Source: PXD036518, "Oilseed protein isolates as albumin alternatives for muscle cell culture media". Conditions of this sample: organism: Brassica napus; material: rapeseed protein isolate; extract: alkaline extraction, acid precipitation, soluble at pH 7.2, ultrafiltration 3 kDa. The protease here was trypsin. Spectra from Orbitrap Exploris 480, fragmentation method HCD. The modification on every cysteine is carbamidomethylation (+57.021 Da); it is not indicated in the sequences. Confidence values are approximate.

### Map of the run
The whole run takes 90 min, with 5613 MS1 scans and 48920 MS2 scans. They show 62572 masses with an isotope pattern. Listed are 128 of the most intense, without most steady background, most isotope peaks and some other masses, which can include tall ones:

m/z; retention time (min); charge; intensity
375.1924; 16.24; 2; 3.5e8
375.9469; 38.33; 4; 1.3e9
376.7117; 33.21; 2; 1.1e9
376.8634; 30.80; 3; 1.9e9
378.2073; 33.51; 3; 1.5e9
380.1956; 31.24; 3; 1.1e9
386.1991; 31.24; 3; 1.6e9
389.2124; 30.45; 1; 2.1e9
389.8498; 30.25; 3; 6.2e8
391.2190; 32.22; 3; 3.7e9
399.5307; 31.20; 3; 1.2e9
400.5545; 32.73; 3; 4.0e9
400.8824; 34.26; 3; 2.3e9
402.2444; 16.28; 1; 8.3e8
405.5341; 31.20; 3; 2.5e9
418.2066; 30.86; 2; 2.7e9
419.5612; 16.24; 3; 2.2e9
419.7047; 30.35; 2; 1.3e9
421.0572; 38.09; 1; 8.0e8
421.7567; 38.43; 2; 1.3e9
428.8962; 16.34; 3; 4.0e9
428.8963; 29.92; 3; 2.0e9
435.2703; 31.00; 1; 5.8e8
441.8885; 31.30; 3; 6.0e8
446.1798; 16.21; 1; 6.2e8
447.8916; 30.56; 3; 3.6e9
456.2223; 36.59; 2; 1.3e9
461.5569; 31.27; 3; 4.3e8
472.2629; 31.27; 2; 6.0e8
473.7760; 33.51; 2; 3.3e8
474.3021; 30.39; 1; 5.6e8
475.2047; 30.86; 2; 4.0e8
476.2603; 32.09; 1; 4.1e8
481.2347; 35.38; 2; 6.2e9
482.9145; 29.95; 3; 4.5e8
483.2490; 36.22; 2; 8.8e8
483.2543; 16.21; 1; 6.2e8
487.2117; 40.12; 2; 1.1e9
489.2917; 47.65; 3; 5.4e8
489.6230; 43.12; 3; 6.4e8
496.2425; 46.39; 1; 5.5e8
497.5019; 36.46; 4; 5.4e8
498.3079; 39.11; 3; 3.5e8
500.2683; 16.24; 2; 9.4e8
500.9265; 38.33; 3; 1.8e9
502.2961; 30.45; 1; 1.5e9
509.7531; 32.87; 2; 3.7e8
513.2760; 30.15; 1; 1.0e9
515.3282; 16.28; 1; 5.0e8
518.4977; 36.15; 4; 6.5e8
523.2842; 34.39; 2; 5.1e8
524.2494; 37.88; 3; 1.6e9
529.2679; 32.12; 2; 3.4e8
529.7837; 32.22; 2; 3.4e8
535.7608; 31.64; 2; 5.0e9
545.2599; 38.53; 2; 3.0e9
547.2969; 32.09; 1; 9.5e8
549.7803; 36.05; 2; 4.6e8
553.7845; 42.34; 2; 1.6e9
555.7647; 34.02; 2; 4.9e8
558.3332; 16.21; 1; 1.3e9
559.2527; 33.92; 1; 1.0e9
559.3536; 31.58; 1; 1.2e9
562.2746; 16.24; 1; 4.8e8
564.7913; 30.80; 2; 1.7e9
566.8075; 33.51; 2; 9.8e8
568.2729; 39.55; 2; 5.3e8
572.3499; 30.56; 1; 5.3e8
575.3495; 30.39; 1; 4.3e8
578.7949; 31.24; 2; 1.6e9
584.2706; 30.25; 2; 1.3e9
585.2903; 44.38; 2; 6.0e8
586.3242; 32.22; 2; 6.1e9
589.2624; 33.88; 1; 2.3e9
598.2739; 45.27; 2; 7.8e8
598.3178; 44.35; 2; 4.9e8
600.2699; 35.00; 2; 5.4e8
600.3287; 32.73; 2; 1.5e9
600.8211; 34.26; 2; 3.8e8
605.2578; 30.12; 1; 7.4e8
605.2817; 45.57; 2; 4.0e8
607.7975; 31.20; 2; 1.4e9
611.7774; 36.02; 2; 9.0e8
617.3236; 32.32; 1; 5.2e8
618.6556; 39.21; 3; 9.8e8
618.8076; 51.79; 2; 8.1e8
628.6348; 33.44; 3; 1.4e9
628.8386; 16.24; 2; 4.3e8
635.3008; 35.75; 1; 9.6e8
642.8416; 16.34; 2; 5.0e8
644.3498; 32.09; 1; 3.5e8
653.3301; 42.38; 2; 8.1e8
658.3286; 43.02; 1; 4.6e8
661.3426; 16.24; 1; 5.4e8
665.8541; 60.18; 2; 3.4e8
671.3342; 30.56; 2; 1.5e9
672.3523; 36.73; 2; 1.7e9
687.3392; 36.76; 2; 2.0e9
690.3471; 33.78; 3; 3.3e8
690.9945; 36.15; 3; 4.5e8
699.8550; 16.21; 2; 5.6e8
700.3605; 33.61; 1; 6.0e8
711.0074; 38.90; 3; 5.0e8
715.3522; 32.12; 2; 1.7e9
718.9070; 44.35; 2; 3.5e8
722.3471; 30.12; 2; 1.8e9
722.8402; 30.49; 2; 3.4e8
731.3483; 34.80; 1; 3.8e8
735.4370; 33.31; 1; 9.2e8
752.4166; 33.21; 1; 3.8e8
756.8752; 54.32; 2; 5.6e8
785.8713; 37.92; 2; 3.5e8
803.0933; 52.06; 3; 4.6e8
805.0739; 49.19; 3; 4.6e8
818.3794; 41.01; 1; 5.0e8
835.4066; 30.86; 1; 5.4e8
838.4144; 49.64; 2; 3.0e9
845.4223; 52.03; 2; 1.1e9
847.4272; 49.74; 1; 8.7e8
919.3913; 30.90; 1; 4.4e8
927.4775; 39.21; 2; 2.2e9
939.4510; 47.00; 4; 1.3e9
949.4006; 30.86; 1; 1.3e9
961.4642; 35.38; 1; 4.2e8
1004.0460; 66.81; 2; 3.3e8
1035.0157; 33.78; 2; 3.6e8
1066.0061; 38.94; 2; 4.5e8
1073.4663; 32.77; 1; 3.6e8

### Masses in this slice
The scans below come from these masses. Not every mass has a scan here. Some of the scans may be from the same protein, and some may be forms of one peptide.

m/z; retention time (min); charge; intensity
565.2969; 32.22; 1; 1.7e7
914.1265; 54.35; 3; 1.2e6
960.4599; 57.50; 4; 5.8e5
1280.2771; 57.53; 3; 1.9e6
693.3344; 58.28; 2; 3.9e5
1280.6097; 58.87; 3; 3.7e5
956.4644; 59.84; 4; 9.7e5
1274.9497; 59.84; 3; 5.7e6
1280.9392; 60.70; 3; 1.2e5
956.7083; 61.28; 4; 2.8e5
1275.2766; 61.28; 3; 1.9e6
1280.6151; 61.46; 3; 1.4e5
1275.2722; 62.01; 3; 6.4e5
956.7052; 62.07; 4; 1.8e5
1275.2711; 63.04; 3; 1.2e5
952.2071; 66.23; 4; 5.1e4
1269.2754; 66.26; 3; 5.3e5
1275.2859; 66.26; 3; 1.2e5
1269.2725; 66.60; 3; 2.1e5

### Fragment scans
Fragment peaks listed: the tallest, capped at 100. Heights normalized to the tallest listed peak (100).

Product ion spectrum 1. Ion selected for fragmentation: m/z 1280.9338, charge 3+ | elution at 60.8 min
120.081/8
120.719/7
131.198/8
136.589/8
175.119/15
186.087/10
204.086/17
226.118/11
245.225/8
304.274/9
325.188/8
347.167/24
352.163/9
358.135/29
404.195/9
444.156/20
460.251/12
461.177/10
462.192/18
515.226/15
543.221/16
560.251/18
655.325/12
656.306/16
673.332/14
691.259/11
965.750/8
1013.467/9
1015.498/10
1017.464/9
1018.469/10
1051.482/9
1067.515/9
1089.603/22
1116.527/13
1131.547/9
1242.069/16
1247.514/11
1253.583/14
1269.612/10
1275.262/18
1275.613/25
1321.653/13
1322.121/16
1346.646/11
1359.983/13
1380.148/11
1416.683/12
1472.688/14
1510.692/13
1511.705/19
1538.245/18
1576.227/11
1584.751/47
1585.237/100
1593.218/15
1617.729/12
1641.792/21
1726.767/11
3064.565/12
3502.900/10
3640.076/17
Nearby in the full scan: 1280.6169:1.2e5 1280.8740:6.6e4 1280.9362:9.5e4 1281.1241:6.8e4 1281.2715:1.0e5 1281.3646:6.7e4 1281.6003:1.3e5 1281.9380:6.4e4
ID: QNAM[Oxidation]VLPQWNANAN[Deamidated]AVLYVTDGEAHVQVVNDN[Deamidated]GDR - tentative; QNAM[Oxidation]VLPQWNAN[Deamidated]ANAVLYVTDGEAHVQVVNDN[Deamidated]GDR - speculative
Source protein: Cruciferin (CRUA, P11090) (or a close relative)
What each peak is for the first candidate: y1 = 175.119, y3 = 347.167, b4-NH3 = 444.156, b4 = 461.177, y4 = 462.192, b5-NH3 = 543.221, b5 = 560.251, b6-H2O = 655.325, b6-NH3 = 656.306, b6 = 673.332, y6 = 691.259, y9 = 1017.464, y9 isotope = 1018.469, y19++ = 1051.482, b9-NH3 = 1067.515, y10 = 1116.527, y11 = 1253.583, b11 = 1269.612, precursor-NH3+++ = 1275.262, y25++ = 1322.121, y14 = 1510.692, y14 isotope = 1511.705, y29-NH3++ = 1576.227, y29++ = 1584.751, y16 = 1726.767

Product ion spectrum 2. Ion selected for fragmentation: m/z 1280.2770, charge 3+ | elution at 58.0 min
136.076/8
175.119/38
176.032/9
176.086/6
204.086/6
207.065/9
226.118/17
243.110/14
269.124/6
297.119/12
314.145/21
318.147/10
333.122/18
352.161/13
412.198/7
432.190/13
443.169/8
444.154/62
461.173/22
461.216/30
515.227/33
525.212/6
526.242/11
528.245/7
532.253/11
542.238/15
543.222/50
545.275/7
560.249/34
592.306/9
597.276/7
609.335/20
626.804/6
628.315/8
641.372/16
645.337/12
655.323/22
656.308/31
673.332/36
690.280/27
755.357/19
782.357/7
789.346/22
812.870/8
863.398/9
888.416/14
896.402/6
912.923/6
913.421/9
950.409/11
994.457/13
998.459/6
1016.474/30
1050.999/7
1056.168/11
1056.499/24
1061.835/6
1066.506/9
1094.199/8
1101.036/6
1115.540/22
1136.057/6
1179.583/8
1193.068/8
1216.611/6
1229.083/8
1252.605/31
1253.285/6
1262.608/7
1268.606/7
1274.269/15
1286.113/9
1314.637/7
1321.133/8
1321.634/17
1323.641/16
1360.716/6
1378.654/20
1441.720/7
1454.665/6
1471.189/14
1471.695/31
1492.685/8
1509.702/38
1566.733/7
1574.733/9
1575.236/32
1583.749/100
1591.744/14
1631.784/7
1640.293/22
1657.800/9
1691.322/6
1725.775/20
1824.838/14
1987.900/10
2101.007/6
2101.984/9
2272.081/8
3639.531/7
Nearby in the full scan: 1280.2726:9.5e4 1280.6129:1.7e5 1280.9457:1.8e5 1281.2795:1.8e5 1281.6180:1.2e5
ID: QNAM[Oxidation]VLPQWNANANAVLYVTDGEAHVQVVNDNGDR - firm
Source protein: Cruciferin (CRUA, P11090) (or a close relative)
What each peak is: imm. Y = 136.076, y1 = 175.119, int(PQ) = 226.118, b2 = 243.110, b3-NH3 = 297.119, b3 = 314.145, int(AM[Oxidation]V) = 318.147, int(NAM[Oxidation]) = 333.122, int(PQW) = 412.198, int(NAM[Oxidation]V) = 432.190, b4-H2O = 443.169, b4-NH3 = 444.154, y4 = 461.216, int(PQWN) = 526.242, a5 = 532.253, b5-H2O = 542.238, b5-NH3 = 543.222, b5 = 560.249, int(PQWNA) = 597.276, b6-CH4SO = 609.335, y11++ = 626.804, a6 = 645.337, b6-H2O = 655.323, b6-NH3 = 656.308, b6 = 673.332, y6 = 690.280, y14++ = 755.357, y7 = 789.346, y15++ = 812.870, y16++ = 863.398, y8 = 888.416, y17++ = 912.923, y17++ isotope = 913.421, y18++ = 994.457, y9-H2O = 998.459, y9 = 1016.474, y19++ = 1050.999, b9-H2O = 1066.506, y10 = 1115.540, y21++ = 1136.057, y22++ = 1193.068, y11 = 1252.605, precursor-H2O+++ = 1274.269, y25++ = 1321.133, y25++ isotope = 1321.634, y12 = 1323.641, b13 = 1454.665, y27++ = 1471.189, y27++ isotope = 1471.695, y14-NH3 = 1492.685, y14 = 1509.702, y29-H2O++ = 1574.733, y29-NH3++ = 1575.236, y29++ = 1583.749, y30-NH3++ = 1631.784, y30++ = 1640.293, y16 = 1725.775, y17 = 1824.838, y18 = 1987.900, y19 = 2101.007

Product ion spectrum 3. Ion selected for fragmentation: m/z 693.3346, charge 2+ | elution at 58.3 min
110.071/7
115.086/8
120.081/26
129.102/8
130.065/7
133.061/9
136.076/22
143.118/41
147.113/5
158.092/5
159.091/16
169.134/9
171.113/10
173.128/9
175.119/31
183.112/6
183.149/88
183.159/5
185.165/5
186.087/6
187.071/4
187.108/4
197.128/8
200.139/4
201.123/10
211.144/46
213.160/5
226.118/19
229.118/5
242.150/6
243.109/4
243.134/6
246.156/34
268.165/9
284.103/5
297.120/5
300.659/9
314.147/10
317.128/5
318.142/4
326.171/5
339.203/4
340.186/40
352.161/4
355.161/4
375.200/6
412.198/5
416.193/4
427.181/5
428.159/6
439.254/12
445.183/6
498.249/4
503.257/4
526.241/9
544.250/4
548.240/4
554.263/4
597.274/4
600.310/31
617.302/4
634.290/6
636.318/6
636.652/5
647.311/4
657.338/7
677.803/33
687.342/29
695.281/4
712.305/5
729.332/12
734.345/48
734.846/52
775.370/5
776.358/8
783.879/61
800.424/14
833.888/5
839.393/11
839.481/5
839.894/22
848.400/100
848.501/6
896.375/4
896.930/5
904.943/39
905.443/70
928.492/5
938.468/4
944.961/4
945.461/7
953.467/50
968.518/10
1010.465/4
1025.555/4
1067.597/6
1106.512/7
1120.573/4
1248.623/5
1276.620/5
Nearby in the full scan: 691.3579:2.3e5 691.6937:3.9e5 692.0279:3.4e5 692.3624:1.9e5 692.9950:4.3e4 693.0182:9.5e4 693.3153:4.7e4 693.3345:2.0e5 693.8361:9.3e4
ID: QNAMVLPQWNAN - tentative
Source protein: Cruciferin (CRUA, P11090) (or a close relative), if the peptide is right
What each peak is: y1 = 133.061, imm. W = 159.091, y2-H2O = 186.087, y2-NH3 = 187.071, b2 = 243.109, b3-NH3 = 297.120, b3 = 314.147, y3 = 318.142, b4-H2O = 427.181, b4-NH3 = 428.159, b4 = 445.183, b5-H2O = 526.241, b5 = 544.250, b6 = 657.338, y6-NH3 = 712.305, y6 = 729.332

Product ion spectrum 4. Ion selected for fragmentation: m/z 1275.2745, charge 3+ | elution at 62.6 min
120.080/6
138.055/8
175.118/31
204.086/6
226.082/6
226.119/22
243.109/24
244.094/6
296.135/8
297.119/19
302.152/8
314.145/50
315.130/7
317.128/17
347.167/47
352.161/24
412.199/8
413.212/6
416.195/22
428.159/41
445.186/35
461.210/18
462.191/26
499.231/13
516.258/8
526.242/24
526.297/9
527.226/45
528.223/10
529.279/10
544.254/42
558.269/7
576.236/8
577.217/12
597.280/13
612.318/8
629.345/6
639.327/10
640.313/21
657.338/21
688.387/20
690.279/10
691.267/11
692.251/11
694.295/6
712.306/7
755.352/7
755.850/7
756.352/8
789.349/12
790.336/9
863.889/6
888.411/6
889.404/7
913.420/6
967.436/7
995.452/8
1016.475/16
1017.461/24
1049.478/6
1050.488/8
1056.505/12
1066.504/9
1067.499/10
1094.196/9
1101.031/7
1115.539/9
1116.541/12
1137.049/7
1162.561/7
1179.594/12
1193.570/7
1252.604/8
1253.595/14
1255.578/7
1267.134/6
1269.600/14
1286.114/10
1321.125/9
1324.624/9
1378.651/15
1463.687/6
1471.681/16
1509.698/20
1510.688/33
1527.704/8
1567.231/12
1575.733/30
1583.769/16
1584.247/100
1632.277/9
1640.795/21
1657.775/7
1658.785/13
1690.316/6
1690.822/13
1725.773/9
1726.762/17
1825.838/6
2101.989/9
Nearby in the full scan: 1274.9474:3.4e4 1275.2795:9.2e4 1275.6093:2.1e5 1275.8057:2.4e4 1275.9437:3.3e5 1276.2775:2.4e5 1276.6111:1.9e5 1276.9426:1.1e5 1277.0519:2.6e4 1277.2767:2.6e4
Against scan 2, this peptide measures about 15.01 Da lighter. The peaks in common include that scan's b2, b3 and y1.
ID: QNAMVLPQWNANANAVLYVTDGEAHVQVVNDN[Deamidated]GDR - fair; QNAMVLPQWNANANAVLYVTDGEAHVQVVN[Deamidated]DNGDR - speculative
Source protein: Cruciferin (CRUA, P11090) (or a close relative)
What each peak is for the first candidate: y1 = 175.118, b2-NH3 = 226.082, int(PQ) = 226.119, b2 = 243.109, b3-H2O = 296.135, b3-NH3 = 297.119, int(AMV) = 302.152, b3 = 314.145, int(NAM) = 317.128, y3 = 347.167, int(PQW) = 412.199, int(NAMV) = 416.195, b4-NH3 = 428.159, b4 = 445.186, y4 = 462.191, a5 = 516.258, b5-H2O = 526.242, b5-NH3 = 527.226, b5 = 544.254, y5 = 577.217, int(PQWNA) = 597.280, a6 = 629.345, b6-H2O = 639.327, b6-NH3 = 640.313, b6 = 657.338, y6 = 691.267, y14++ = 755.850, y14++ isotope = 756.352, y7 = 790.336, y16++ = 863.889, y8 = 889.404, y17++ = 913.420, y9 = 1017.461, y20++ = 1101.031, y10 = 1116.541, y22++ = 1193.570, b11 = 1253.595, precursor-NH3+++ = 1269.600, y24++ = 1286.114, y12 = 1324.624, y26++ = 1378.651, y27++ = 1471.681, y14 = 1510.688, y29-NH3++ = 1575.733, y29++ = 1584.247, y30-NH3++ = 1632.277, y30++ = 1640.795, y31++ = 1690.316, y31++ isotope = 1690.822, y16 = 1726.762, y17 = 1825.838, y19 = 2101.989

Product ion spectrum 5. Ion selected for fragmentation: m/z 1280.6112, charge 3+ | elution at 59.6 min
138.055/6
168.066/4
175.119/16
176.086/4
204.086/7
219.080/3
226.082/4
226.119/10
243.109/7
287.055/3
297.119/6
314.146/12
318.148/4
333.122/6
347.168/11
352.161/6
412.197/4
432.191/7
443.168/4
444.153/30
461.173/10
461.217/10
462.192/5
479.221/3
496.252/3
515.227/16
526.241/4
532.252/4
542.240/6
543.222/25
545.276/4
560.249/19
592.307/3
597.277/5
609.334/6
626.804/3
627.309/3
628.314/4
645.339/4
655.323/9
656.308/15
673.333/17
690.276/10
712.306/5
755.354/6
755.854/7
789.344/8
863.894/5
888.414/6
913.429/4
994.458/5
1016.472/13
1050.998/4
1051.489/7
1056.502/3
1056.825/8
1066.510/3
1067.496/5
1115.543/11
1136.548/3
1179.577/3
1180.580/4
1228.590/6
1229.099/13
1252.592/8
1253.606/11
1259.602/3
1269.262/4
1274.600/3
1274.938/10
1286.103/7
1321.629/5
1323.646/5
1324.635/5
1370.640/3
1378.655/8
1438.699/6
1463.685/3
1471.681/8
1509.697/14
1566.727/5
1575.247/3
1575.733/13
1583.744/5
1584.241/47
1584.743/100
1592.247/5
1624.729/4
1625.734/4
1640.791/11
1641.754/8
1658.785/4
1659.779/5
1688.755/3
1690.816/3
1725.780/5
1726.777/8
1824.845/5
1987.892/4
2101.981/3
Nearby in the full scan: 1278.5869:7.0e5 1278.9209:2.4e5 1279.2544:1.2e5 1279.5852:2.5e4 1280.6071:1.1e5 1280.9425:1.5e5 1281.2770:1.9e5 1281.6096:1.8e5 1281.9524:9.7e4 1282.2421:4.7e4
Compared with scan 2, this peptide measures about 1.00 Da heavier. The peaks in common include scan 2's y12, y14, y14++, y16, y17, y18, y18++ and y19++. Shifted by that mass, divided by the ion's charge: scan 2's y25++ to 1321.629, y27++ to 1471.681, y29++ to 1584.241, y30++ to 1640.791.
ID: QNAM[Oxidation]VLPQWNAN[Deamidated]ANAVLYVTDGEAHVQVVNDNGDR - fair; QNAM[Oxidation]VLPQWNANAN[Deamidated]AVLYVTDGEAHVQVVNDNGDR - speculative
Source protein: Cruciferin (CRUA, P11090) (or a close relative)
What each peak is for the first candidate: y1 = 175.119, int(AM[Oxidation]) = 219.080, b2-NH3 = 226.082, int(PQ) = 226.119, b2 = 243.109, b3-NH3 = 297.119, b3 = 314.146, int(AM[Oxidation]V) = 318.148, int(NAM[Oxidation]) = 333.122, y3 = 347.168, int(PQW) = 412.197, int(NAM[Oxidation]V) = 432.191, b4-H2O = 443.168, b4-NH3 = 444.153, b4 = 461.173, y4 = 461.217, b5-CH4SO = 496.252, int(PQWN) = 526.241, a5 = 532.252, b5-H2O = 542.240, b5-NH3 = 543.222, b5 = 560.249, int(PQWNA) = 597.277, b6-CH4SO = 609.334, y11++ = 626.804, y11++ isotope = 627.309, a6 = 645.339, b6-H2O = 655.323, b6-NH3 = 656.308, b6 = 673.333, y6 = 690.276, int(PQWNAN[Deamidated]) = 712.306, y14++ = 755.354, y14++ isotope = 755.854, y7 = 789.344, y8 = 888.414, y18++ = 994.458, y9 = 1016.472, y19++ = 1050.998, b9-H2O = 1066.510, b9-NH3 = 1067.496, y10 = 1115.543, y23++ = 1228.590, y23++ isotope = 1229.099, y11 = 1252.592, y11 isotope = 1253.606, precursor-H2O+++ = 1274.600, precursor-NH3+++ = 1274.938, y24++ = 1286.103, y25++ = 1321.629, y12 = 1323.646, y26++ = 1378.655, y27++ = 1471.681, y14 = 1509.697, y29-H2O++ = 1575.247, y29-NH3++ = 1575.733, y29++ = 1584.241, y29++ isotope = 1584.743, y15 = 1624.729, y15 isotope = 1625.734, y30++ = 1640.791, y16 = 1725.780, y16 isotope = 1726.777, y17 = 1824.845, y18 = 1987.892

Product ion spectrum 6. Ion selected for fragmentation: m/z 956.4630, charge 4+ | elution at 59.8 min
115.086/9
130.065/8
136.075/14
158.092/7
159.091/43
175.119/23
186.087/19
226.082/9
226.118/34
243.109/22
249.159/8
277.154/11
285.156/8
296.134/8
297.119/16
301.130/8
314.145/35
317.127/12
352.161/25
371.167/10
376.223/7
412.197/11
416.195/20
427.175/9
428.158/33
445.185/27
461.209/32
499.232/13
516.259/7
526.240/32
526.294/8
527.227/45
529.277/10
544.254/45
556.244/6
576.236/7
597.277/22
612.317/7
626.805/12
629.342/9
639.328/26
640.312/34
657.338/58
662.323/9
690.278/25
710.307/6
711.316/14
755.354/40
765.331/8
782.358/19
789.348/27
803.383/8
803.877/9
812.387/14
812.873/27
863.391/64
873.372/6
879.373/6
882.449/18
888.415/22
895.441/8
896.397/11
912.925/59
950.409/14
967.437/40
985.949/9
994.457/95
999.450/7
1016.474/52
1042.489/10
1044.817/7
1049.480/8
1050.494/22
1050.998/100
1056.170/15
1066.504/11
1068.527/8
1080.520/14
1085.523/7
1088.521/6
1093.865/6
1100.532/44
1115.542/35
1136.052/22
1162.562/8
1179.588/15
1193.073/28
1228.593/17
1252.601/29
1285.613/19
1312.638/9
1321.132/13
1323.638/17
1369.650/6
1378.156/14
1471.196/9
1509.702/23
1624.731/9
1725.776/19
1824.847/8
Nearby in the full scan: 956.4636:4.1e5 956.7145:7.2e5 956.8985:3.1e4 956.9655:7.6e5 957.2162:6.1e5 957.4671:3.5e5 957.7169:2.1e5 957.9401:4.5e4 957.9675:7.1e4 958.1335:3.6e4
Relative to scan 2, this peptide measures about 15.99 Da lighter. Shared peaks include that scan's y17, y17++, y18++, y19++, y21++, y22++, y25++ and y27++. Moved by the same mass: scan 2's b5 to 544.254, b6 to 657.338.
ID: QNAMVLPQWNANANAVLYVTDGEAHVQVVNDNGDR - firm
Source protein: Cruciferin (CRUA, P11090) (or a close relative)
What each peak is: imm. Y = 136.075, y1-NH3 = 158.092, imm. W = 159.091, y1 = 175.119, int(NA) = 186.087, b2-NH3 = 226.082, int(PQ) = 226.118, b2 = 243.109, int(LY-CO) = 249.159, int(LY) = 277.154, int(NAV) = 285.156, b3-H2O = 296.134, b3-NH3 = 297.119, int(WN) = 301.130, b3 = 314.145, int(NAM) = 317.127, int(NANA) = 371.167, int(VLY) = 376.223, int(PQW) = 412.197, int(NAMV) = 416.195, b4-H2O = 427.175, b4-NH3 = 428.158, b4 = 445.185, y4 = 461.209, a5 = 516.259, b5-H2O = 526.240, b5-NH3 = 527.227, b5 = 544.254, y5 = 576.236, int(PQWNA) = 597.277, y11++ = 626.805, a6 = 629.342, b6-H2O = 639.328, b6-NH3 = 640.312, b6 = 657.338, y12++ = 662.323, y6 = 690.278, int(PQWNAN) = 711.316, y14++ = 755.354, y7 = 789.348, y15++ = 812.873, y16++ = 863.391, b8 = 882.449, y8 = 888.415, y17++ = 912.925, y18-NH3++ = 985.949, y18++ = 994.457, y9-NH3 = 999.450, y9 = 1016.474, y19-NH3++ = 1042.489, y19++ = 1050.998, y29+++ = 1056.170, b9 = 1068.527, y30+++ = 1093.865, y20++ = 1100.532, y10 = 1115.542, y21++ = 1136.052, y22++ = 1193.073, y23++ = 1228.593, y11 = 1252.601, y24++ = 1285.613, y25++ = 1321.132, y12 = 1323.638, y26-NH3++ = 1369.650, y26++ = 1378.156, y27++ = 1471.196, y14 = 1509.702, y15 = 1624.731, y16 = 1725.776, y17 = 1824.847

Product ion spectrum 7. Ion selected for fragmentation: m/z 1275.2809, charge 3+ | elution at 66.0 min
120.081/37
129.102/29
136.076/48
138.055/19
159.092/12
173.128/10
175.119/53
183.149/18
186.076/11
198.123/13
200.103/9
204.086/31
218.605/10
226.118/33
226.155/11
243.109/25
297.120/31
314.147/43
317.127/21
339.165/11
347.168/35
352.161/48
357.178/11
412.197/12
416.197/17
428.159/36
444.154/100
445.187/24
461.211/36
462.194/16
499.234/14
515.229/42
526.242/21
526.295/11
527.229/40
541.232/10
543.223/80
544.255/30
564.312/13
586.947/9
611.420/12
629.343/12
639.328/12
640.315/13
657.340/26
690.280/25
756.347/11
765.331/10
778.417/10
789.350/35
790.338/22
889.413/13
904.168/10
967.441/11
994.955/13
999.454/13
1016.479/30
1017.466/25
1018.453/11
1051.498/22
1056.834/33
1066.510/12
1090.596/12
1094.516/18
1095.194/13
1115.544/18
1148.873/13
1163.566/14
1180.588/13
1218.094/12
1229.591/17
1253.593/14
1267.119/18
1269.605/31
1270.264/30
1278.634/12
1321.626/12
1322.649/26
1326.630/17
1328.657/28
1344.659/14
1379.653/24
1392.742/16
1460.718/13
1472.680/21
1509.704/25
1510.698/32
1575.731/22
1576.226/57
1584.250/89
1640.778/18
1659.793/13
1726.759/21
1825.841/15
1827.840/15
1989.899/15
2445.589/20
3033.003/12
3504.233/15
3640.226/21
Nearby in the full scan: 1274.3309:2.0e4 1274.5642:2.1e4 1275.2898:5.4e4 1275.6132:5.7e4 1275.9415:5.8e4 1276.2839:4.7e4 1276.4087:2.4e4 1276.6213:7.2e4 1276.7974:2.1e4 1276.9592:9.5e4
ID: QNAMVLPQWNANANAVLYVTDGEAHVQ[Deamidated]VVNDNGDR - speculative; QNAMVLPQWNANANAVLYVTDGEAHVQVVNDN[Deamidated]GDR - speculative
Source protein: Cruciferin (CRUA, P11090) (or a close relative), if the peptide is right
What each peak is for the first candidate: imm. Y = 136.076, imm. W = 159.092, y1 = 175.119, b2 = 243.109, b3-NH3 = 297.120, b3 = 314.147, int(NAM) = 317.127, y3 = 347.168, int(PQW) = 412.197, int(NAMV) = 416.197, b4-NH3 = 428.159, b4 = 445.187, y4 = 461.211, b5-H2O = 526.242, b5-NH3 = 527.229, b5 = 544.255, a6 = 629.343, b6-H2O = 639.328, b6-NH3 = 640.315, b6 = 657.340, y6 = 690.280, y7 = 789.350, y18++ = 994.955, y9-H2O = 999.454, y9 = 1017.466, y19++ = 1051.498, precursor-NH3+++ = 1269.605, y25++ = 1321.626, y14 = 1510.698, y29-NH3++ = 1575.731, y29-NH3++ isotope = 1576.226, y29++ = 1584.250, y30++ = 1640.778, y16 = 1726.759, y17 = 1825.841

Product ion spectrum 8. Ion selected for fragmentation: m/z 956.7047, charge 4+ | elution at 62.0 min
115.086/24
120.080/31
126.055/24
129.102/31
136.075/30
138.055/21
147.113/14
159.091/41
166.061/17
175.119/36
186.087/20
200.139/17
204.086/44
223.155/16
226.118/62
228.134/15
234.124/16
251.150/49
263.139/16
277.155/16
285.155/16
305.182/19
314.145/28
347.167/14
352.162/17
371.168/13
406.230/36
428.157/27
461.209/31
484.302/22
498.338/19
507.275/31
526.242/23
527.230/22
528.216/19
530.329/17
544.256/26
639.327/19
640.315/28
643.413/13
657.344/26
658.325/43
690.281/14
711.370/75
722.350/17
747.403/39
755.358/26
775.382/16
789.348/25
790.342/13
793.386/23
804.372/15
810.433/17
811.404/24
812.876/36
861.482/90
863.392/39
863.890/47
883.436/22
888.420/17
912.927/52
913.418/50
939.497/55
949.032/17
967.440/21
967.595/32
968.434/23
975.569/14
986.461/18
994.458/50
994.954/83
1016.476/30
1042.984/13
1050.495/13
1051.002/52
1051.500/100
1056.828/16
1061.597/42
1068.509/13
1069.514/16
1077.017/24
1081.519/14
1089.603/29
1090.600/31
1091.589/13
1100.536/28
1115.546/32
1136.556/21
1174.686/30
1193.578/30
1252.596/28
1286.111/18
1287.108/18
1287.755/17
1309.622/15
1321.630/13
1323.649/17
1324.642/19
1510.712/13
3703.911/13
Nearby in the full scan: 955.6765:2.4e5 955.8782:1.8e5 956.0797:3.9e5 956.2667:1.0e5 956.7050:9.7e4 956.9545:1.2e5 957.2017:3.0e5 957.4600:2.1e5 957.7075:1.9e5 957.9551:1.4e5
Relative to scan 6, the neutral mass is about 0.97 Da heavier. Shared peaks include scan 6's y12, y14++, y15++, y16++, y17++, y18++, y19++ and y20++. Moved by the same mass, divided by the ion's charge: that scan's y22++ to 1193.578, y24++ to 1286.111, y25++ to 1321.630.
ID: QNAMVLPQWNANAN[Deamidated]AVLYVTDGEAHVQVVNDNGDR - fair; QNAMVLPQWNAN[Deamidated]ANAVLYVTDGEAHVQVVNDNGDR - speculative; QNAMVLPQ[Deamidated]WNANANAVLYVTDGEAHVQVVNDNGDR - speculative
Source protein: Cruciferin (CRUA, P11090) (or a close relative)
What each peak is for the first candidate: imm. Y = 136.075, imm. W = 159.091, y1 = 175.119, b3 = 314.145, y3 = 347.167, int(NANA) = 371.168, b4-NH3 = 428.157, y4 = 461.209, b5-H2O = 526.242, b5-NH3 = 527.230, b5 = 544.256, b6-H2O = 639.327, b6-NH3 = 640.315, b6 = 657.344, y6 = 690.281, y14++ = 755.358, y7 = 789.348, y15++ = 812.876, y16++ = 863.392, y16++ isotope = 863.890, y8 = 888.420, y17++ = 912.927, y18++ = 994.458, y18++ isotope = 994.954, y9 = 1016.476, y19++ = 1051.002, b9-NH3 = 1051.500, y20++ = 1100.536, y10 = 1115.546, y22++ = 1193.578, y11 = 1252.596, y24++ = 1286.111, y25++ = 1321.630, y12 = 1323.649, y12 isotope = 1324.642

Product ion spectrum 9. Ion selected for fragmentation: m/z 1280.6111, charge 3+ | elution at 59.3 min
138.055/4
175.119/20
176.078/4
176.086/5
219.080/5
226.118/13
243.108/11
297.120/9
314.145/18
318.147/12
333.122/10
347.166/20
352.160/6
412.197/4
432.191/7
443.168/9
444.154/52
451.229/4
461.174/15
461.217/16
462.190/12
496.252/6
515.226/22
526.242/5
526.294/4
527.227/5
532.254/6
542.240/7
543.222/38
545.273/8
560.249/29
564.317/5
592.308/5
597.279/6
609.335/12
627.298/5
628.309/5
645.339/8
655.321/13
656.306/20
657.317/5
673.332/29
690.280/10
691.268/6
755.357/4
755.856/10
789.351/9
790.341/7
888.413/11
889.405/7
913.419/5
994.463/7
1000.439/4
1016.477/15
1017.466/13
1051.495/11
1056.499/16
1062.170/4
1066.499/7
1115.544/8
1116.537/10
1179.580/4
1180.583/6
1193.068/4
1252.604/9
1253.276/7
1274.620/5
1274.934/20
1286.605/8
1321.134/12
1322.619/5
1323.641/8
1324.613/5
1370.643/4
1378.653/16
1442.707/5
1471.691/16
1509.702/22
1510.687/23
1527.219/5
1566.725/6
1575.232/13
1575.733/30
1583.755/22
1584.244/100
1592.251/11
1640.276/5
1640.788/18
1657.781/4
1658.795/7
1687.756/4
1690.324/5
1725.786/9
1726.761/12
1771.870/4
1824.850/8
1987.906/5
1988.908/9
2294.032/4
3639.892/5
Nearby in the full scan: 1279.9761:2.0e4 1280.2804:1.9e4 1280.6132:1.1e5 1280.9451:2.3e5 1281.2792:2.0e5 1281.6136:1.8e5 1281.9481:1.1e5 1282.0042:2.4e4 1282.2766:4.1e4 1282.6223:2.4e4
Against scan 2, this peptide measures about 1.00 Da heavier. Recurring here: that scan's y14, y14++, y16, y17, y18, y18++, y22++ and y25++. Shifted by that mass, divided by the ion's charge: that scan's y27++ to 1471.691, y29++ to 1584.244, y30++ to 1640.788.
ID: QNAM[Oxidation]VLPQWN[Deamidated]ANANAVLYVTDGEAHVQVVNDNGDR - good; QNAM[Oxidation]VLPQWNAN[Deamidated]ANAVLYVTDGEAHVQVVNDNGDR - speculative
Source protein: Cruciferin (CRUA, P11090) (or a close relative)
What each peak is for the first candidate: y1 = 175.119, int(AM[Oxidation]) = 219.080, int(PQ) = 226.118, b2 = 243.108, b3-NH3 = 297.120, b3 = 314.145, int(AM[Oxidation]V) = 318.147, int(NAM[Oxidation]) = 333.122, y3 = 347.166, int(PQW) = 412.197, int(NAM[Oxidation]V) = 432.191, b4-H2O = 443.168, b4-NH3 = 444.154, y4 = 461.217, b5-CH4SO = 496.252, int(PQWN[Deamidated]) = 527.227, a5 = 532.254, b5-H2O = 542.240, b5-NH3 = 543.222, b5 = 560.249, b6-CH4SO = 609.335, a6 = 645.339, b6-H2O = 655.321, b6-NH3 = 656.306, b6 = 673.332, y6 = 690.280, y14++ = 755.357, y7 = 789.351, y8 = 888.413, y18++ = 994.463, y9 = 1016.477, y10 = 1115.544, y10 isotope = 1116.537, y22++ = 1193.068, y11 = 1252.604, precursor-H2O+++ = 1274.620, precursor-NH3+++ = 1274.934, y25++ = 1321.134, y12 = 1323.641, y26++ = 1378.653, y27++ = 1471.691, y14 = 1509.702, y28-NH3++ = 1527.219, y29-H2O++ = 1575.232, y29-NH3++ = 1575.733, y29++ = 1584.244, y30++ = 1640.788, b31++ = 1690.324, y16 = 1725.786, y17 = 1824.850, y18 = 1987.906, y18 isotope = 1988.908

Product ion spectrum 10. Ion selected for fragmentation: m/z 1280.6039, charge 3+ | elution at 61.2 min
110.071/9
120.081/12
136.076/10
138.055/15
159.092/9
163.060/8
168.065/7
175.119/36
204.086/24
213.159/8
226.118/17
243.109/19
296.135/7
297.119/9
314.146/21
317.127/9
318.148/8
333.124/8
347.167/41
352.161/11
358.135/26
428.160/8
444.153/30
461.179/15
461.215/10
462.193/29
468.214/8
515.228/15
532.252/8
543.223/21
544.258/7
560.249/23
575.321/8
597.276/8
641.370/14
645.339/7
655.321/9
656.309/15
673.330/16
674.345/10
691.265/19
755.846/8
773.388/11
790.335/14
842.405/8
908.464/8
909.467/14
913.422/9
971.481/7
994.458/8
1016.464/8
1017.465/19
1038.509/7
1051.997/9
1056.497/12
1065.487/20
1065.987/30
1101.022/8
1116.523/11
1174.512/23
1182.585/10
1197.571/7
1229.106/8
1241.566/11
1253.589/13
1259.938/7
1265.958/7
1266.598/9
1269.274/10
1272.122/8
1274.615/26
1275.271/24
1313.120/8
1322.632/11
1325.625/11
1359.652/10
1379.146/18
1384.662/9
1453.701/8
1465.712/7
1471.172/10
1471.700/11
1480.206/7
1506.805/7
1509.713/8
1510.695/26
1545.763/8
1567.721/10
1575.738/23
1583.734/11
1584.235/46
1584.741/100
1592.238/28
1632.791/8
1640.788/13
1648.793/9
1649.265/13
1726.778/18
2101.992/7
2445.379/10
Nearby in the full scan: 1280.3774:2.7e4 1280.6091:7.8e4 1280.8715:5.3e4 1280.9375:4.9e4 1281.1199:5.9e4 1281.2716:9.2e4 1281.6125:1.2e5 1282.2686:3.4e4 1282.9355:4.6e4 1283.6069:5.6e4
Same precursor as scan 9, but 2 min later. A modification may sit on another residue here, which would move the fragments between the two sites. The peaks in common include scan 9's b3, b5, b6, y1, y3, y27++, y29++ and y30++.
ID: QNAM[Oxidation]VLPQWNANANAVLYVTDGEAHVQVVNDN[Deamidated]GDR - firm
Source protein: Cruciferin (CRUA, P11090) (or a close relative)
What each peak is: imm. H = 110.071, imm. Y = 136.076, imm. W = 159.092, y1 = 175.119, int(VL) = 213.159, int(PQ) = 226.118, b2 = 243.109, b3-H2O = 296.135, b3-NH3 = 297.119, b3 = 314.146, int(AM[Oxidation]V) = 318.148, int(NAM[Oxidation]) = 333.124, y3 = 347.167, b4-NH3 = 444.153, b4 = 461.179, y4 = 462.193, a5 = 532.252, b5-NH3 = 543.223, b5 = 560.249, int(PQWNA) = 597.276, a6 = 645.339, b6-H2O = 655.321, b6-NH3 = 656.309, b6 = 673.330, y6 = 691.265, y14++ = 755.846, y7 = 790.335, y17++ = 913.422, y9 = 1017.465, y20++ = 1101.022, y10 = 1116.523, y23++ = 1229.106, y11 = 1253.589, precursor-H2O+++ = 1274.615, y25-NH3++ = 1313.120, y27++ = 1471.700, y14 = 1510.695, y29-NH3++ = 1575.738, y29++ = 1584.235, y29++ isotope = 1584.741, y30++ = 1640.788, y16 = 1726.778, y19 = 2101.992

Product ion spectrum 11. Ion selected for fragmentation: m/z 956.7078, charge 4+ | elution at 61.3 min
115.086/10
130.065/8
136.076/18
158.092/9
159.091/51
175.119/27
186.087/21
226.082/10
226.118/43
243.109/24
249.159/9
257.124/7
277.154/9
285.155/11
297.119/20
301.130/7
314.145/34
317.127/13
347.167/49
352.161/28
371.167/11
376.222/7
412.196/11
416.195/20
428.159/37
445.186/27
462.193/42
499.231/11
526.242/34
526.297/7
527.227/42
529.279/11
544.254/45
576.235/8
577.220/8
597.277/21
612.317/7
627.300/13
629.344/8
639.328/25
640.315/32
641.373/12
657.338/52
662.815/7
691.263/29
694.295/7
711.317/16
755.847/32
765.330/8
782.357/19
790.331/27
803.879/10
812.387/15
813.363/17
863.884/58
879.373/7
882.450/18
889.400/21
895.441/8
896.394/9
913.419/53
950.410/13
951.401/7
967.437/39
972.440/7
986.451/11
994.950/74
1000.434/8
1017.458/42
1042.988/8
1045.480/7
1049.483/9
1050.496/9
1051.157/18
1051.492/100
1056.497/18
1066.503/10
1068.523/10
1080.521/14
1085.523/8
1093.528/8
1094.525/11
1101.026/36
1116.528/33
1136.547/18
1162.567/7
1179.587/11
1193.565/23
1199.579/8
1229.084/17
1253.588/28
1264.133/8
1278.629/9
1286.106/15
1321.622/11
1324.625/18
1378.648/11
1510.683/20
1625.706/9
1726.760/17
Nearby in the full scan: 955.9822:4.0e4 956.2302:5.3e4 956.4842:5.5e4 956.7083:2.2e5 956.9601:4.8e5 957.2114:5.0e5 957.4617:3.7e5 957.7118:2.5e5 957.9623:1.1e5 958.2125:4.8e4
Relative to scan 6, the neutral mass is about 0.98 Da heavier. The peaks in common include scan 6's b2, b3, b4, b5, b6, b8, b9 and y1. Shifted by that mass: scan 6's y4 to 462.193, y5 to 577.220, y6 to 691.263, y7 to 790.331, y8 to 889.400.
ID: QNAMVLPQWNANANAVLYVTDGEAHVQVVNDN[Deamidated]GDR - firm
Source protein: Cruciferin (CRUA, P11090) (or a close relative)
What each peak is: imm. Y = 136.076, y1-NH3 = 158.092, imm. W = 159.091, y1 = 175.119, int(NA) = 186.087, b2-NH3 = 226.082, int(PQ) = 226.118, b2 = 243.109, int(LY-CO) = 249.159, int(ANA) = 257.124, int(LY) = 277.154, int(NAV) = 285.155, b3-NH3 = 297.119, int(WN) = 301.130, b3 = 314.145, int(NAM) = 317.127, y3 = 347.167, int(NANA) = 371.167, int(VLY) = 376.222, int(PQW) = 412.196, int(NAMV) = 416.195, b4-NH3 = 428.159, b4 = 445.186, y4 = 462.193, b5-H2O = 526.242, b5-NH3 = 527.227, b5 = 544.254, y5 = 577.220, int(PQWNA) = 597.277, y11++ = 627.300, a6 = 629.344, b6-H2O = 639.328, b6-NH3 = 640.315, b6 = 657.338, y12++ = 662.815, y6 = 691.263, int(PQWNAN) = 711.317, y14++ = 755.847, y7 = 790.331, y15++ = 813.363, y16++ = 863.884, b8 = 882.450, y8 = 889.400, y17++ = 913.419, y18++ = 994.950, y9-NH3 = 1000.434, y9 = 1017.458, y19-NH3++ = 1042.988, y19++ = 1051.492, y29+++ = 1056.497, b9 = 1068.523, y20++ = 1101.026, y10 = 1116.528, y21++ = 1136.547, y22++ = 1193.565, y23++ = 1229.084, y24++ = 1286.106, y25++ = 1321.622, y12 = 1324.625, y26++ = 1378.648, y14 = 1510.683, y15 = 1625.706, y16 = 1726.760

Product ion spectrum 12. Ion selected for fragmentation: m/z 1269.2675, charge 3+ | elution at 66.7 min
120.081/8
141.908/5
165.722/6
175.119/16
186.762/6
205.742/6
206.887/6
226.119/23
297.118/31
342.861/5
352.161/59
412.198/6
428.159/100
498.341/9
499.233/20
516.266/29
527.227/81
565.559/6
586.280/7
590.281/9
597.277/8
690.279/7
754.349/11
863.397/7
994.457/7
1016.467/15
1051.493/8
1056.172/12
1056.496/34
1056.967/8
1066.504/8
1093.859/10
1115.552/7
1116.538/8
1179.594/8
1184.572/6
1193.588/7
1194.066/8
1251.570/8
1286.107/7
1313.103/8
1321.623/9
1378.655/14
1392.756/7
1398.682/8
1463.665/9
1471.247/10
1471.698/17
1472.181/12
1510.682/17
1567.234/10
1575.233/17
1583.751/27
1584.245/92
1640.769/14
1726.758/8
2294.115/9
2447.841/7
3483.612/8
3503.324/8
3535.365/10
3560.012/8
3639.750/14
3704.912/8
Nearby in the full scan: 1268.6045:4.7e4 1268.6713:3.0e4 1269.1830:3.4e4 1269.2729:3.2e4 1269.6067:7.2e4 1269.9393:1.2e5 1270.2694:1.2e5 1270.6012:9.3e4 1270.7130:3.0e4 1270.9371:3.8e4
ID: QNAMVLPQWNANAN[Ammonia-loss]AVLYVTDGEAHVQVVNDNGDR - speculative; QN[Ammonia-loss]AMVLPQWNANANAVLYVTDGEAHVQVVNDNGDR - speculative; Q[Ammonia-loss]NAMVLPQWNANANAVLYVTDGEAHVQVVNDNGDR - speculative
Source protein: Cruciferin (CRUA, P11090) (or a close relative), if the peptide is right
What each peak is for the first candidate: y1 = 175.119, b3-NH3 = 297.118, int(PQW) = 412.198, b4-NH3 = 428.159, b5-NH3 = 527.227, int(PQWNA) = 597.277, y6 = 690.279, y16++ = 863.397, y18++ = 994.457, y9 = 1016.467, b9-NH3 = 1051.493, y10 = 1115.552, y22++ = 1184.572, y29++ = 1575.233

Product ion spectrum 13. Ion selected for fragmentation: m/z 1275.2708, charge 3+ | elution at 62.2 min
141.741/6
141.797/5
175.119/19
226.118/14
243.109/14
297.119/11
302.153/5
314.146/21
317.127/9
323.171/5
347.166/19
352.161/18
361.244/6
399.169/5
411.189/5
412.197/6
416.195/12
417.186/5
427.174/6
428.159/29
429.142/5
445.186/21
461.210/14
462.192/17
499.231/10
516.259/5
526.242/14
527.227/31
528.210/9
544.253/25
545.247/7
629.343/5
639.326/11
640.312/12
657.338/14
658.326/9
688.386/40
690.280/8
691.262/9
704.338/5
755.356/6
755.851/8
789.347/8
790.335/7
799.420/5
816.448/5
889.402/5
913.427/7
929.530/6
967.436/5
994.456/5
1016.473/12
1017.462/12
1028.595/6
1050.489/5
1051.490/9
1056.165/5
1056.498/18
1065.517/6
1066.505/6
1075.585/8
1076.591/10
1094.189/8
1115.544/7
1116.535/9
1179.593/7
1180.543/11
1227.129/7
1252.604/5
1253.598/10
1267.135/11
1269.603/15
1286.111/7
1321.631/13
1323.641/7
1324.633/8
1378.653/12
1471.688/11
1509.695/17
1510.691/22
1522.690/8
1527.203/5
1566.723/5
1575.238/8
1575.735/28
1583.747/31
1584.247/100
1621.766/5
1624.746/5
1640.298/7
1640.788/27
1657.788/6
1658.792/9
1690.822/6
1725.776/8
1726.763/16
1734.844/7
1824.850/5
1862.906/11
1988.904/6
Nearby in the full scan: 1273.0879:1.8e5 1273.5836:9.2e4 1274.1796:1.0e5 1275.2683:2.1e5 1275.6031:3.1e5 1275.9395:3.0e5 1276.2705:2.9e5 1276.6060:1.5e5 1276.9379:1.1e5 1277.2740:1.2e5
ID: QNAMVLPQWNANAN[Deamidated]AVLYVTDGEAHVQVVNDNGDR - tentative; QNAMVLPQWNAN[Deamidated]ANAVLYVTDGEAHVQVVNDNGDR - speculative; QNAMVLPQWNANANAVLYVTDGEAHVQVVNDN[Deamidated]GDR - speculative
Source protein: Cruciferin (CRUA, P11090) (or a close relative)
What each peak is for the first candidate: y1 = 175.119, int(PQ) = 226.118, b2 = 243.109, b3-NH3 = 297.119, int(AMV) = 302.153, b3 = 314.146, int(NAM) = 317.127, y3 = 347.166, int(PQW) = 412.197, int(NAMV) = 416.195, b4-H2O = 427.174, b4-NH3 = 428.159, b4 = 445.186, y4 = 461.210, a5 = 516.259, b5-H2O = 526.242, b5-NH3 = 527.227, b5 = 544.253, a6 = 629.343, b6-H2O = 639.326, b6-NH3 = 640.312, b6 = 657.338, y6 = 690.280, y14++ = 755.356, y14++ isotope = 755.851, y7 = 789.347, y18++ = 994.456, y9 = 1016.473, b9-NH3 = 1051.490, y10 = 1115.544, y11 = 1252.604, b11 = 1253.598, precursor-NH3+++ = 1269.603, y24++ = 1286.111, y25++ = 1321.631, y12 = 1323.641, y12 isotope = 1324.633, y26++ = 1378.653, y27++ = 1471.688, y14 = 1509.695, y14 isotope = 1510.691, y28-NH3++ = 1527.203, y29-H2O++ = 1575.238, y29-NH3++ = 1575.735, y29++ = 1584.247, b15 = 1624.746, y30++ = 1640.788, y16 = 1725.776, y17 = 1824.850

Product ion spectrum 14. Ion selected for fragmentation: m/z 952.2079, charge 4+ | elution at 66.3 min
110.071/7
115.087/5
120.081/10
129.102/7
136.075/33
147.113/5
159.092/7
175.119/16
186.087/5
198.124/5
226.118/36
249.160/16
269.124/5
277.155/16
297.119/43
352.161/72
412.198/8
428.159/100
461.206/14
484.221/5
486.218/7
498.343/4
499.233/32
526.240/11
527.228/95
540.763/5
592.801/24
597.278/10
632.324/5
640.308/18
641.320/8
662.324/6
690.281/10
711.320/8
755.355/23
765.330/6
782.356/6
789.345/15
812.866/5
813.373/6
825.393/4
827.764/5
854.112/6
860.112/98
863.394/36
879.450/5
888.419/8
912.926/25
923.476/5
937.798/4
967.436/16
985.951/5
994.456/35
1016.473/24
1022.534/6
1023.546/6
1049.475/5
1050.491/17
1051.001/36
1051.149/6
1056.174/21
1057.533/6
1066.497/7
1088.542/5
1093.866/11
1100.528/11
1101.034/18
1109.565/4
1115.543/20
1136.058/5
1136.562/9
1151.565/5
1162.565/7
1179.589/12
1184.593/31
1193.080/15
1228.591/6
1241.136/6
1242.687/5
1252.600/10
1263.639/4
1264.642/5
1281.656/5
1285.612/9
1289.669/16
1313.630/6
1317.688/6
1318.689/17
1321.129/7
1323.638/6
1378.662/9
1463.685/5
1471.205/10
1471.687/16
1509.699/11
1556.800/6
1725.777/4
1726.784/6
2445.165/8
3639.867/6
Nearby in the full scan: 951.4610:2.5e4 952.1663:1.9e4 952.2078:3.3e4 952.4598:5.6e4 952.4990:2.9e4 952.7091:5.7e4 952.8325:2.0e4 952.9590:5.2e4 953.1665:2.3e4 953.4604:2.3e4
Against scan 6, the neutral mass is about 17.02 Da lighter. The peaks in common include that scan's y21++, y22++, y23++, y24++, y25++, y27++, y29+++ and y30+++. Moved by the same mass: that scan's b3 to 297.119, b4 to 428.159, b5 to 527.228, b6 to 640.308.
ID: [Gln->pyro-Glu]-QNAMVLPQWNANANAVLYVTDGEAHVQVVNDNGDR - firm
Source protein: Cruciferin (CRUA, P11090) (or a close relative)
What each peak is: imm. H = 110.071, imm. Y = 136.075, imm. W = 159.092, y1 = 175.119, int(NA) = 186.087, int(PQ-CO) = 198.124, int(PQ) = 226.118, int(LY-CO) = 249.160, a3 = 269.124, int(LY) = 277.155, b3 = 297.119, int(PQW) = 412.198, b4 = 428.159, y4 = 461.206, a5 = 499.233, int(PQWN) = 526.240, b5 = 527.228, int(PQWNA) = 597.278, b6 = 640.308, y12++ = 662.324, y6 = 690.281, int(PQWNAN) = 711.320, y14++ = 755.355, y7 = 789.345, y15++ = 812.866, y15++ isotope = 813.373, y16++ = 863.394, y8 = 888.419, y17++ = 912.926, y18-NH3++ = 985.951, y18++ = 994.456, y9 = 1016.473, y19++ = 1051.001, y29+++ = 1056.174, y30+++ = 1093.866, y20++ = 1100.528, y20++ isotope = 1101.034, y10 = 1115.543, y21++ = 1136.058, y21++ isotope = 1136.562, y22++ = 1193.080, y23++ = 1228.591, y11 = 1252.600, y24++ = 1285.612, y25++ = 1321.129, y12 = 1323.638, y27++ = 1471.205, y14 = 1509.699, y16 = 1725.777, y16 isotope = 1726.784

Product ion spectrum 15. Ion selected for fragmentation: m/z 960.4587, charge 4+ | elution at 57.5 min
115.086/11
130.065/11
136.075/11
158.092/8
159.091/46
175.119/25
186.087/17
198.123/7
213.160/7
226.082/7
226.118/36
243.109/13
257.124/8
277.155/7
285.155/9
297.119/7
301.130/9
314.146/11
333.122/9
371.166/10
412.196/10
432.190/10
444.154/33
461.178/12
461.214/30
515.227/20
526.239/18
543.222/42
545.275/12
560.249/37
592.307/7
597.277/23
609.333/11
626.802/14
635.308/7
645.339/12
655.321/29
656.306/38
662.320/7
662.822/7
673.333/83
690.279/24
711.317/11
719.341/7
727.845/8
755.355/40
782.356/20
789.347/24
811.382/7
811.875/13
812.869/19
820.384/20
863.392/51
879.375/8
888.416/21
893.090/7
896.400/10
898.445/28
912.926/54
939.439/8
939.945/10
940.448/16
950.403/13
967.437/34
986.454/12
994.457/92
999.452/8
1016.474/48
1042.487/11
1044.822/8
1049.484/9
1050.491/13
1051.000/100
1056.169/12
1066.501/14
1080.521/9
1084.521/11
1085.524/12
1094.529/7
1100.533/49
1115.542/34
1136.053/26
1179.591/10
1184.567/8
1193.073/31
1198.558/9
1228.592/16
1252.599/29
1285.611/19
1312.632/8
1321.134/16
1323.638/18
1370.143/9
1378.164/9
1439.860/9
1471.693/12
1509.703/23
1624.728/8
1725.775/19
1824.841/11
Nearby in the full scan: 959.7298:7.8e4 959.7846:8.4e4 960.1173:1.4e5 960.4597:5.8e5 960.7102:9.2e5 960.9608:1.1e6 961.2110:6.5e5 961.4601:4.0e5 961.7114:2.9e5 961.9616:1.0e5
The same neutral mass as scan 2, in a different charge state and at about the same time. Shared peaks include that scan's y16++, y17, y17++, y18++, y19++, y21++, y22++ and y25++.
ID: QNAM[Oxidation]VLPQWNANANAVLYVTDGEAHVQVVNDNGDR - firm
Source protein: Cruciferin (CRUA, P11090) (or a close relative)
What each peak is: imm. Y = 136.075, y1-NH3 = 158.092, imm. W = 159.091, y1 = 175.119, int(NA) = 186.087, int(PQ-CO) = 198.123, int(VL) = 213.160, b2-NH3 = 226.082, int(PQ) = 226.118, b2 = 243.109, int(ANA) = 257.124, int(LY) = 277.155, int(NAV) = 285.155, b3-NH3 = 297.119, int(WN) = 301.130, b3 = 314.146, int(NAM[Oxidation]) = 333.122, int(NANA) = 371.166, int(PQW) = 412.196, int(NAM[Oxidation]V) = 432.190, b4-NH3 = 444.154, b4 = 461.178, y4 = 461.214, int(PQWN) = 526.239, b5-NH3 = 543.222, b5 = 560.249, int(PQWNA) = 597.277, b6-CH4SO = 609.333, y11++ = 626.802, a6 = 645.339, b6-H2O = 655.321, b6-NH3 = 656.306, y12++ = 662.320, y12++ isotope = 662.822, b6 = 673.333, y6 = 690.279, int(PQWNAN) = 711.317, y14++ = 755.355, y7 = 789.347, y15++ = 812.869, y16++ = 863.392, y8 = 888.416, b8 = 898.445, y17++ = 912.926, y18++ = 994.457, y9-NH3 = 999.452, y9 = 1016.474, y19-NH3++ = 1042.487, y19++ = 1051.000, y29+++ = 1056.169, b9 = 1084.521, b9 isotope = 1085.524, y20++ = 1100.533, y10 = 1115.542, y21++ = 1136.053, y22-NH3++ = 1184.567, y22++ = 1193.073, b10 = 1198.558, y23++ = 1228.592, y11 = 1252.599, y24++ = 1285.611, y25++ = 1321.134, y12 = 1323.638, y26++ = 1378.164, y14 = 1509.703, y15 = 1624.728, y16 = 1725.775, y17 = 1824.841

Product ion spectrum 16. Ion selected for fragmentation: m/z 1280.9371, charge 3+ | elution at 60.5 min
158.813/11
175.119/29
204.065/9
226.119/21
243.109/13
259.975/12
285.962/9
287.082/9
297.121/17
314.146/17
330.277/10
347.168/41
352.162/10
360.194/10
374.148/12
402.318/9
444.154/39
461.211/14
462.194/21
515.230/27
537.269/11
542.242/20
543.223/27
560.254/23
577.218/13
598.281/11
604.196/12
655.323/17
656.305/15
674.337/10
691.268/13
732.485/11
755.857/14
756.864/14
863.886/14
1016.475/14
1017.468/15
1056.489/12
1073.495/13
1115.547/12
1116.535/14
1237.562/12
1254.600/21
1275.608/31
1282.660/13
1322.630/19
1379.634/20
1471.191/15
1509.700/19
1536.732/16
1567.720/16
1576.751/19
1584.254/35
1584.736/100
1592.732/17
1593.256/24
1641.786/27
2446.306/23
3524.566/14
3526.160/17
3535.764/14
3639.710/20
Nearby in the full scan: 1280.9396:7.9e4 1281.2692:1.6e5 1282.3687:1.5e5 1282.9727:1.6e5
ID: QNAM[Oxidation]VLPQWNANANAVLYVTDGEAHVQVVNDN[Deamidated]GDR picked at isotope +1 - speculative; QNAM[Oxidation]VLPQWN[Deamidated]ANANAVLYVTDGEAHVQVVNDN[Deamidated]GDR - speculative; QNAM[Oxidation]VLPQWNANAN[Deamidated]AVLYVTDGEAHVQVVNDN[Deamidated]GDR - speculative; QNAM[Oxidation]VLPQWNAN[Deamidated]ANAVLYVTDGEAHVQVVNDN[Deamidated]GDR - speculative
Source protein: Cruciferin (CRUA, P11090) (or a close relative), if the peptide is right
What each peak is for the first candidate: y1 = 175.119, b2 = 243.109, b3-NH3 = 297.121, b3 = 314.146, y3 = 347.168, int(M[Oxidation]VL) = 360.194, b4-NH3 = 444.154, y4 = 462.194, b5-H2O = 542.242, b5-NH3 = 543.223, b5 = 560.254, y5 = 577.218, b6-H2O = 655.323, b6-NH3 = 656.305, y6 = 691.268, y14++ = 755.857, y16++ = 863.886, y9 = 1017.468, y10 = 1116.535, y29++ = 1584.254

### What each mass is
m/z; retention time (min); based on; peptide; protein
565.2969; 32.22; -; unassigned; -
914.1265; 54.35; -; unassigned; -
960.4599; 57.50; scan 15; QNAM[Oxidation]VLPQWNANANAVLYVTDGEAHVQVVNDNGDR; CRUA (or a close relative)
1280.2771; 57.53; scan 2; QNAM[Oxidation]VLPQWNANANAVLYVTDGEAHVQVVNDNGDR; CRUA (or a close relative)
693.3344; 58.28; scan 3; QNAMVLPQWNAN (uncertain); CRUA (or a close relative), if the peptide is right
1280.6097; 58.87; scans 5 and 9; QNAM[Oxidation]VLPQWN[Deamidated]ANANAVLYVTDGEAHVQVVNDNGDR (site uncertain); CRUA (or a close relative)
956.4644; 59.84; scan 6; QNAMVLPQWNANANAVLYVTDGEAHVQVVNDNGDR; CRUA (or a close relative)
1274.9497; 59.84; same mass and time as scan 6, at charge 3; QNAMVLPQWNANANAVLYVTDGEAHVQVVNDNGDR; CRUA (or a close relative)
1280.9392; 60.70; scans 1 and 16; QNAM[Oxidation]VLPQWNANAN[Deamidated]AVLYVTDGEAHVQVVNDN[Deamidated]GDR (site uncertain); CRUA (or a close relative)
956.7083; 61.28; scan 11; QNAMVLPQWNANANAVLYVTDGEAHVQVVNDN[Deamidated]GDR; CRUA (or a close relative)
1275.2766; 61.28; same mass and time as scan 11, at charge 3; QNAMVLPQWNANANAVLYVTDGEAHVQVVNDN[Deamidated]GDR; CRUA (or a close relative)
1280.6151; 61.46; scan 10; QNAM[Oxidation]VLPQWNANANAVLYVTDGEAHVQVVNDN[Deamidated]GDR; CRUA (or a close relative)
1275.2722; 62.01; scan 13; QNAMVLPQWNANAN[Deamidated]AVLYVTDGEAHVQVVNDNGDR (site uncertain); CRUA (or a close relative)
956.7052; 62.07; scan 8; QNAMVLPQWNANAN[Deamidated]AVLYVTDGEAHVQVVNDNGDR (site uncertain); CRUA (or a close relative)
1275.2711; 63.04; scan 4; QNAMVLPQWNANANAVLYVTDGEAHVQVVNDN[Deamidated]GDR (site uncertain); CRUA (or a close relative)
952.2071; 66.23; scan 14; [Gln->pyro-Glu]-QNAMVLPQWNANANAVLYVTDGEAHVQVVNDNGDR; CRUA (or a close relative)
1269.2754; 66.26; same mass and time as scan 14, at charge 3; [Gln->pyro-Glu]-QNAMVLPQWNANANAVLYVTDGEAHVQVVNDNGDR; CRUA (or a close relative)
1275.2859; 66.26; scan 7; QNAMVLPQWNANANAVLYVTDGEAHVQ[Deamidated]VVNDNGDR (only a guess); CRUA (or a close relative), if the peptide is right
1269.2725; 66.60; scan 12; QNAMVLPQWNANAN[Ammonia-loss]AVLYVTDGEAHVQVVNDNGDR (only a guess); CRUA (or a close relative), if the peptide is right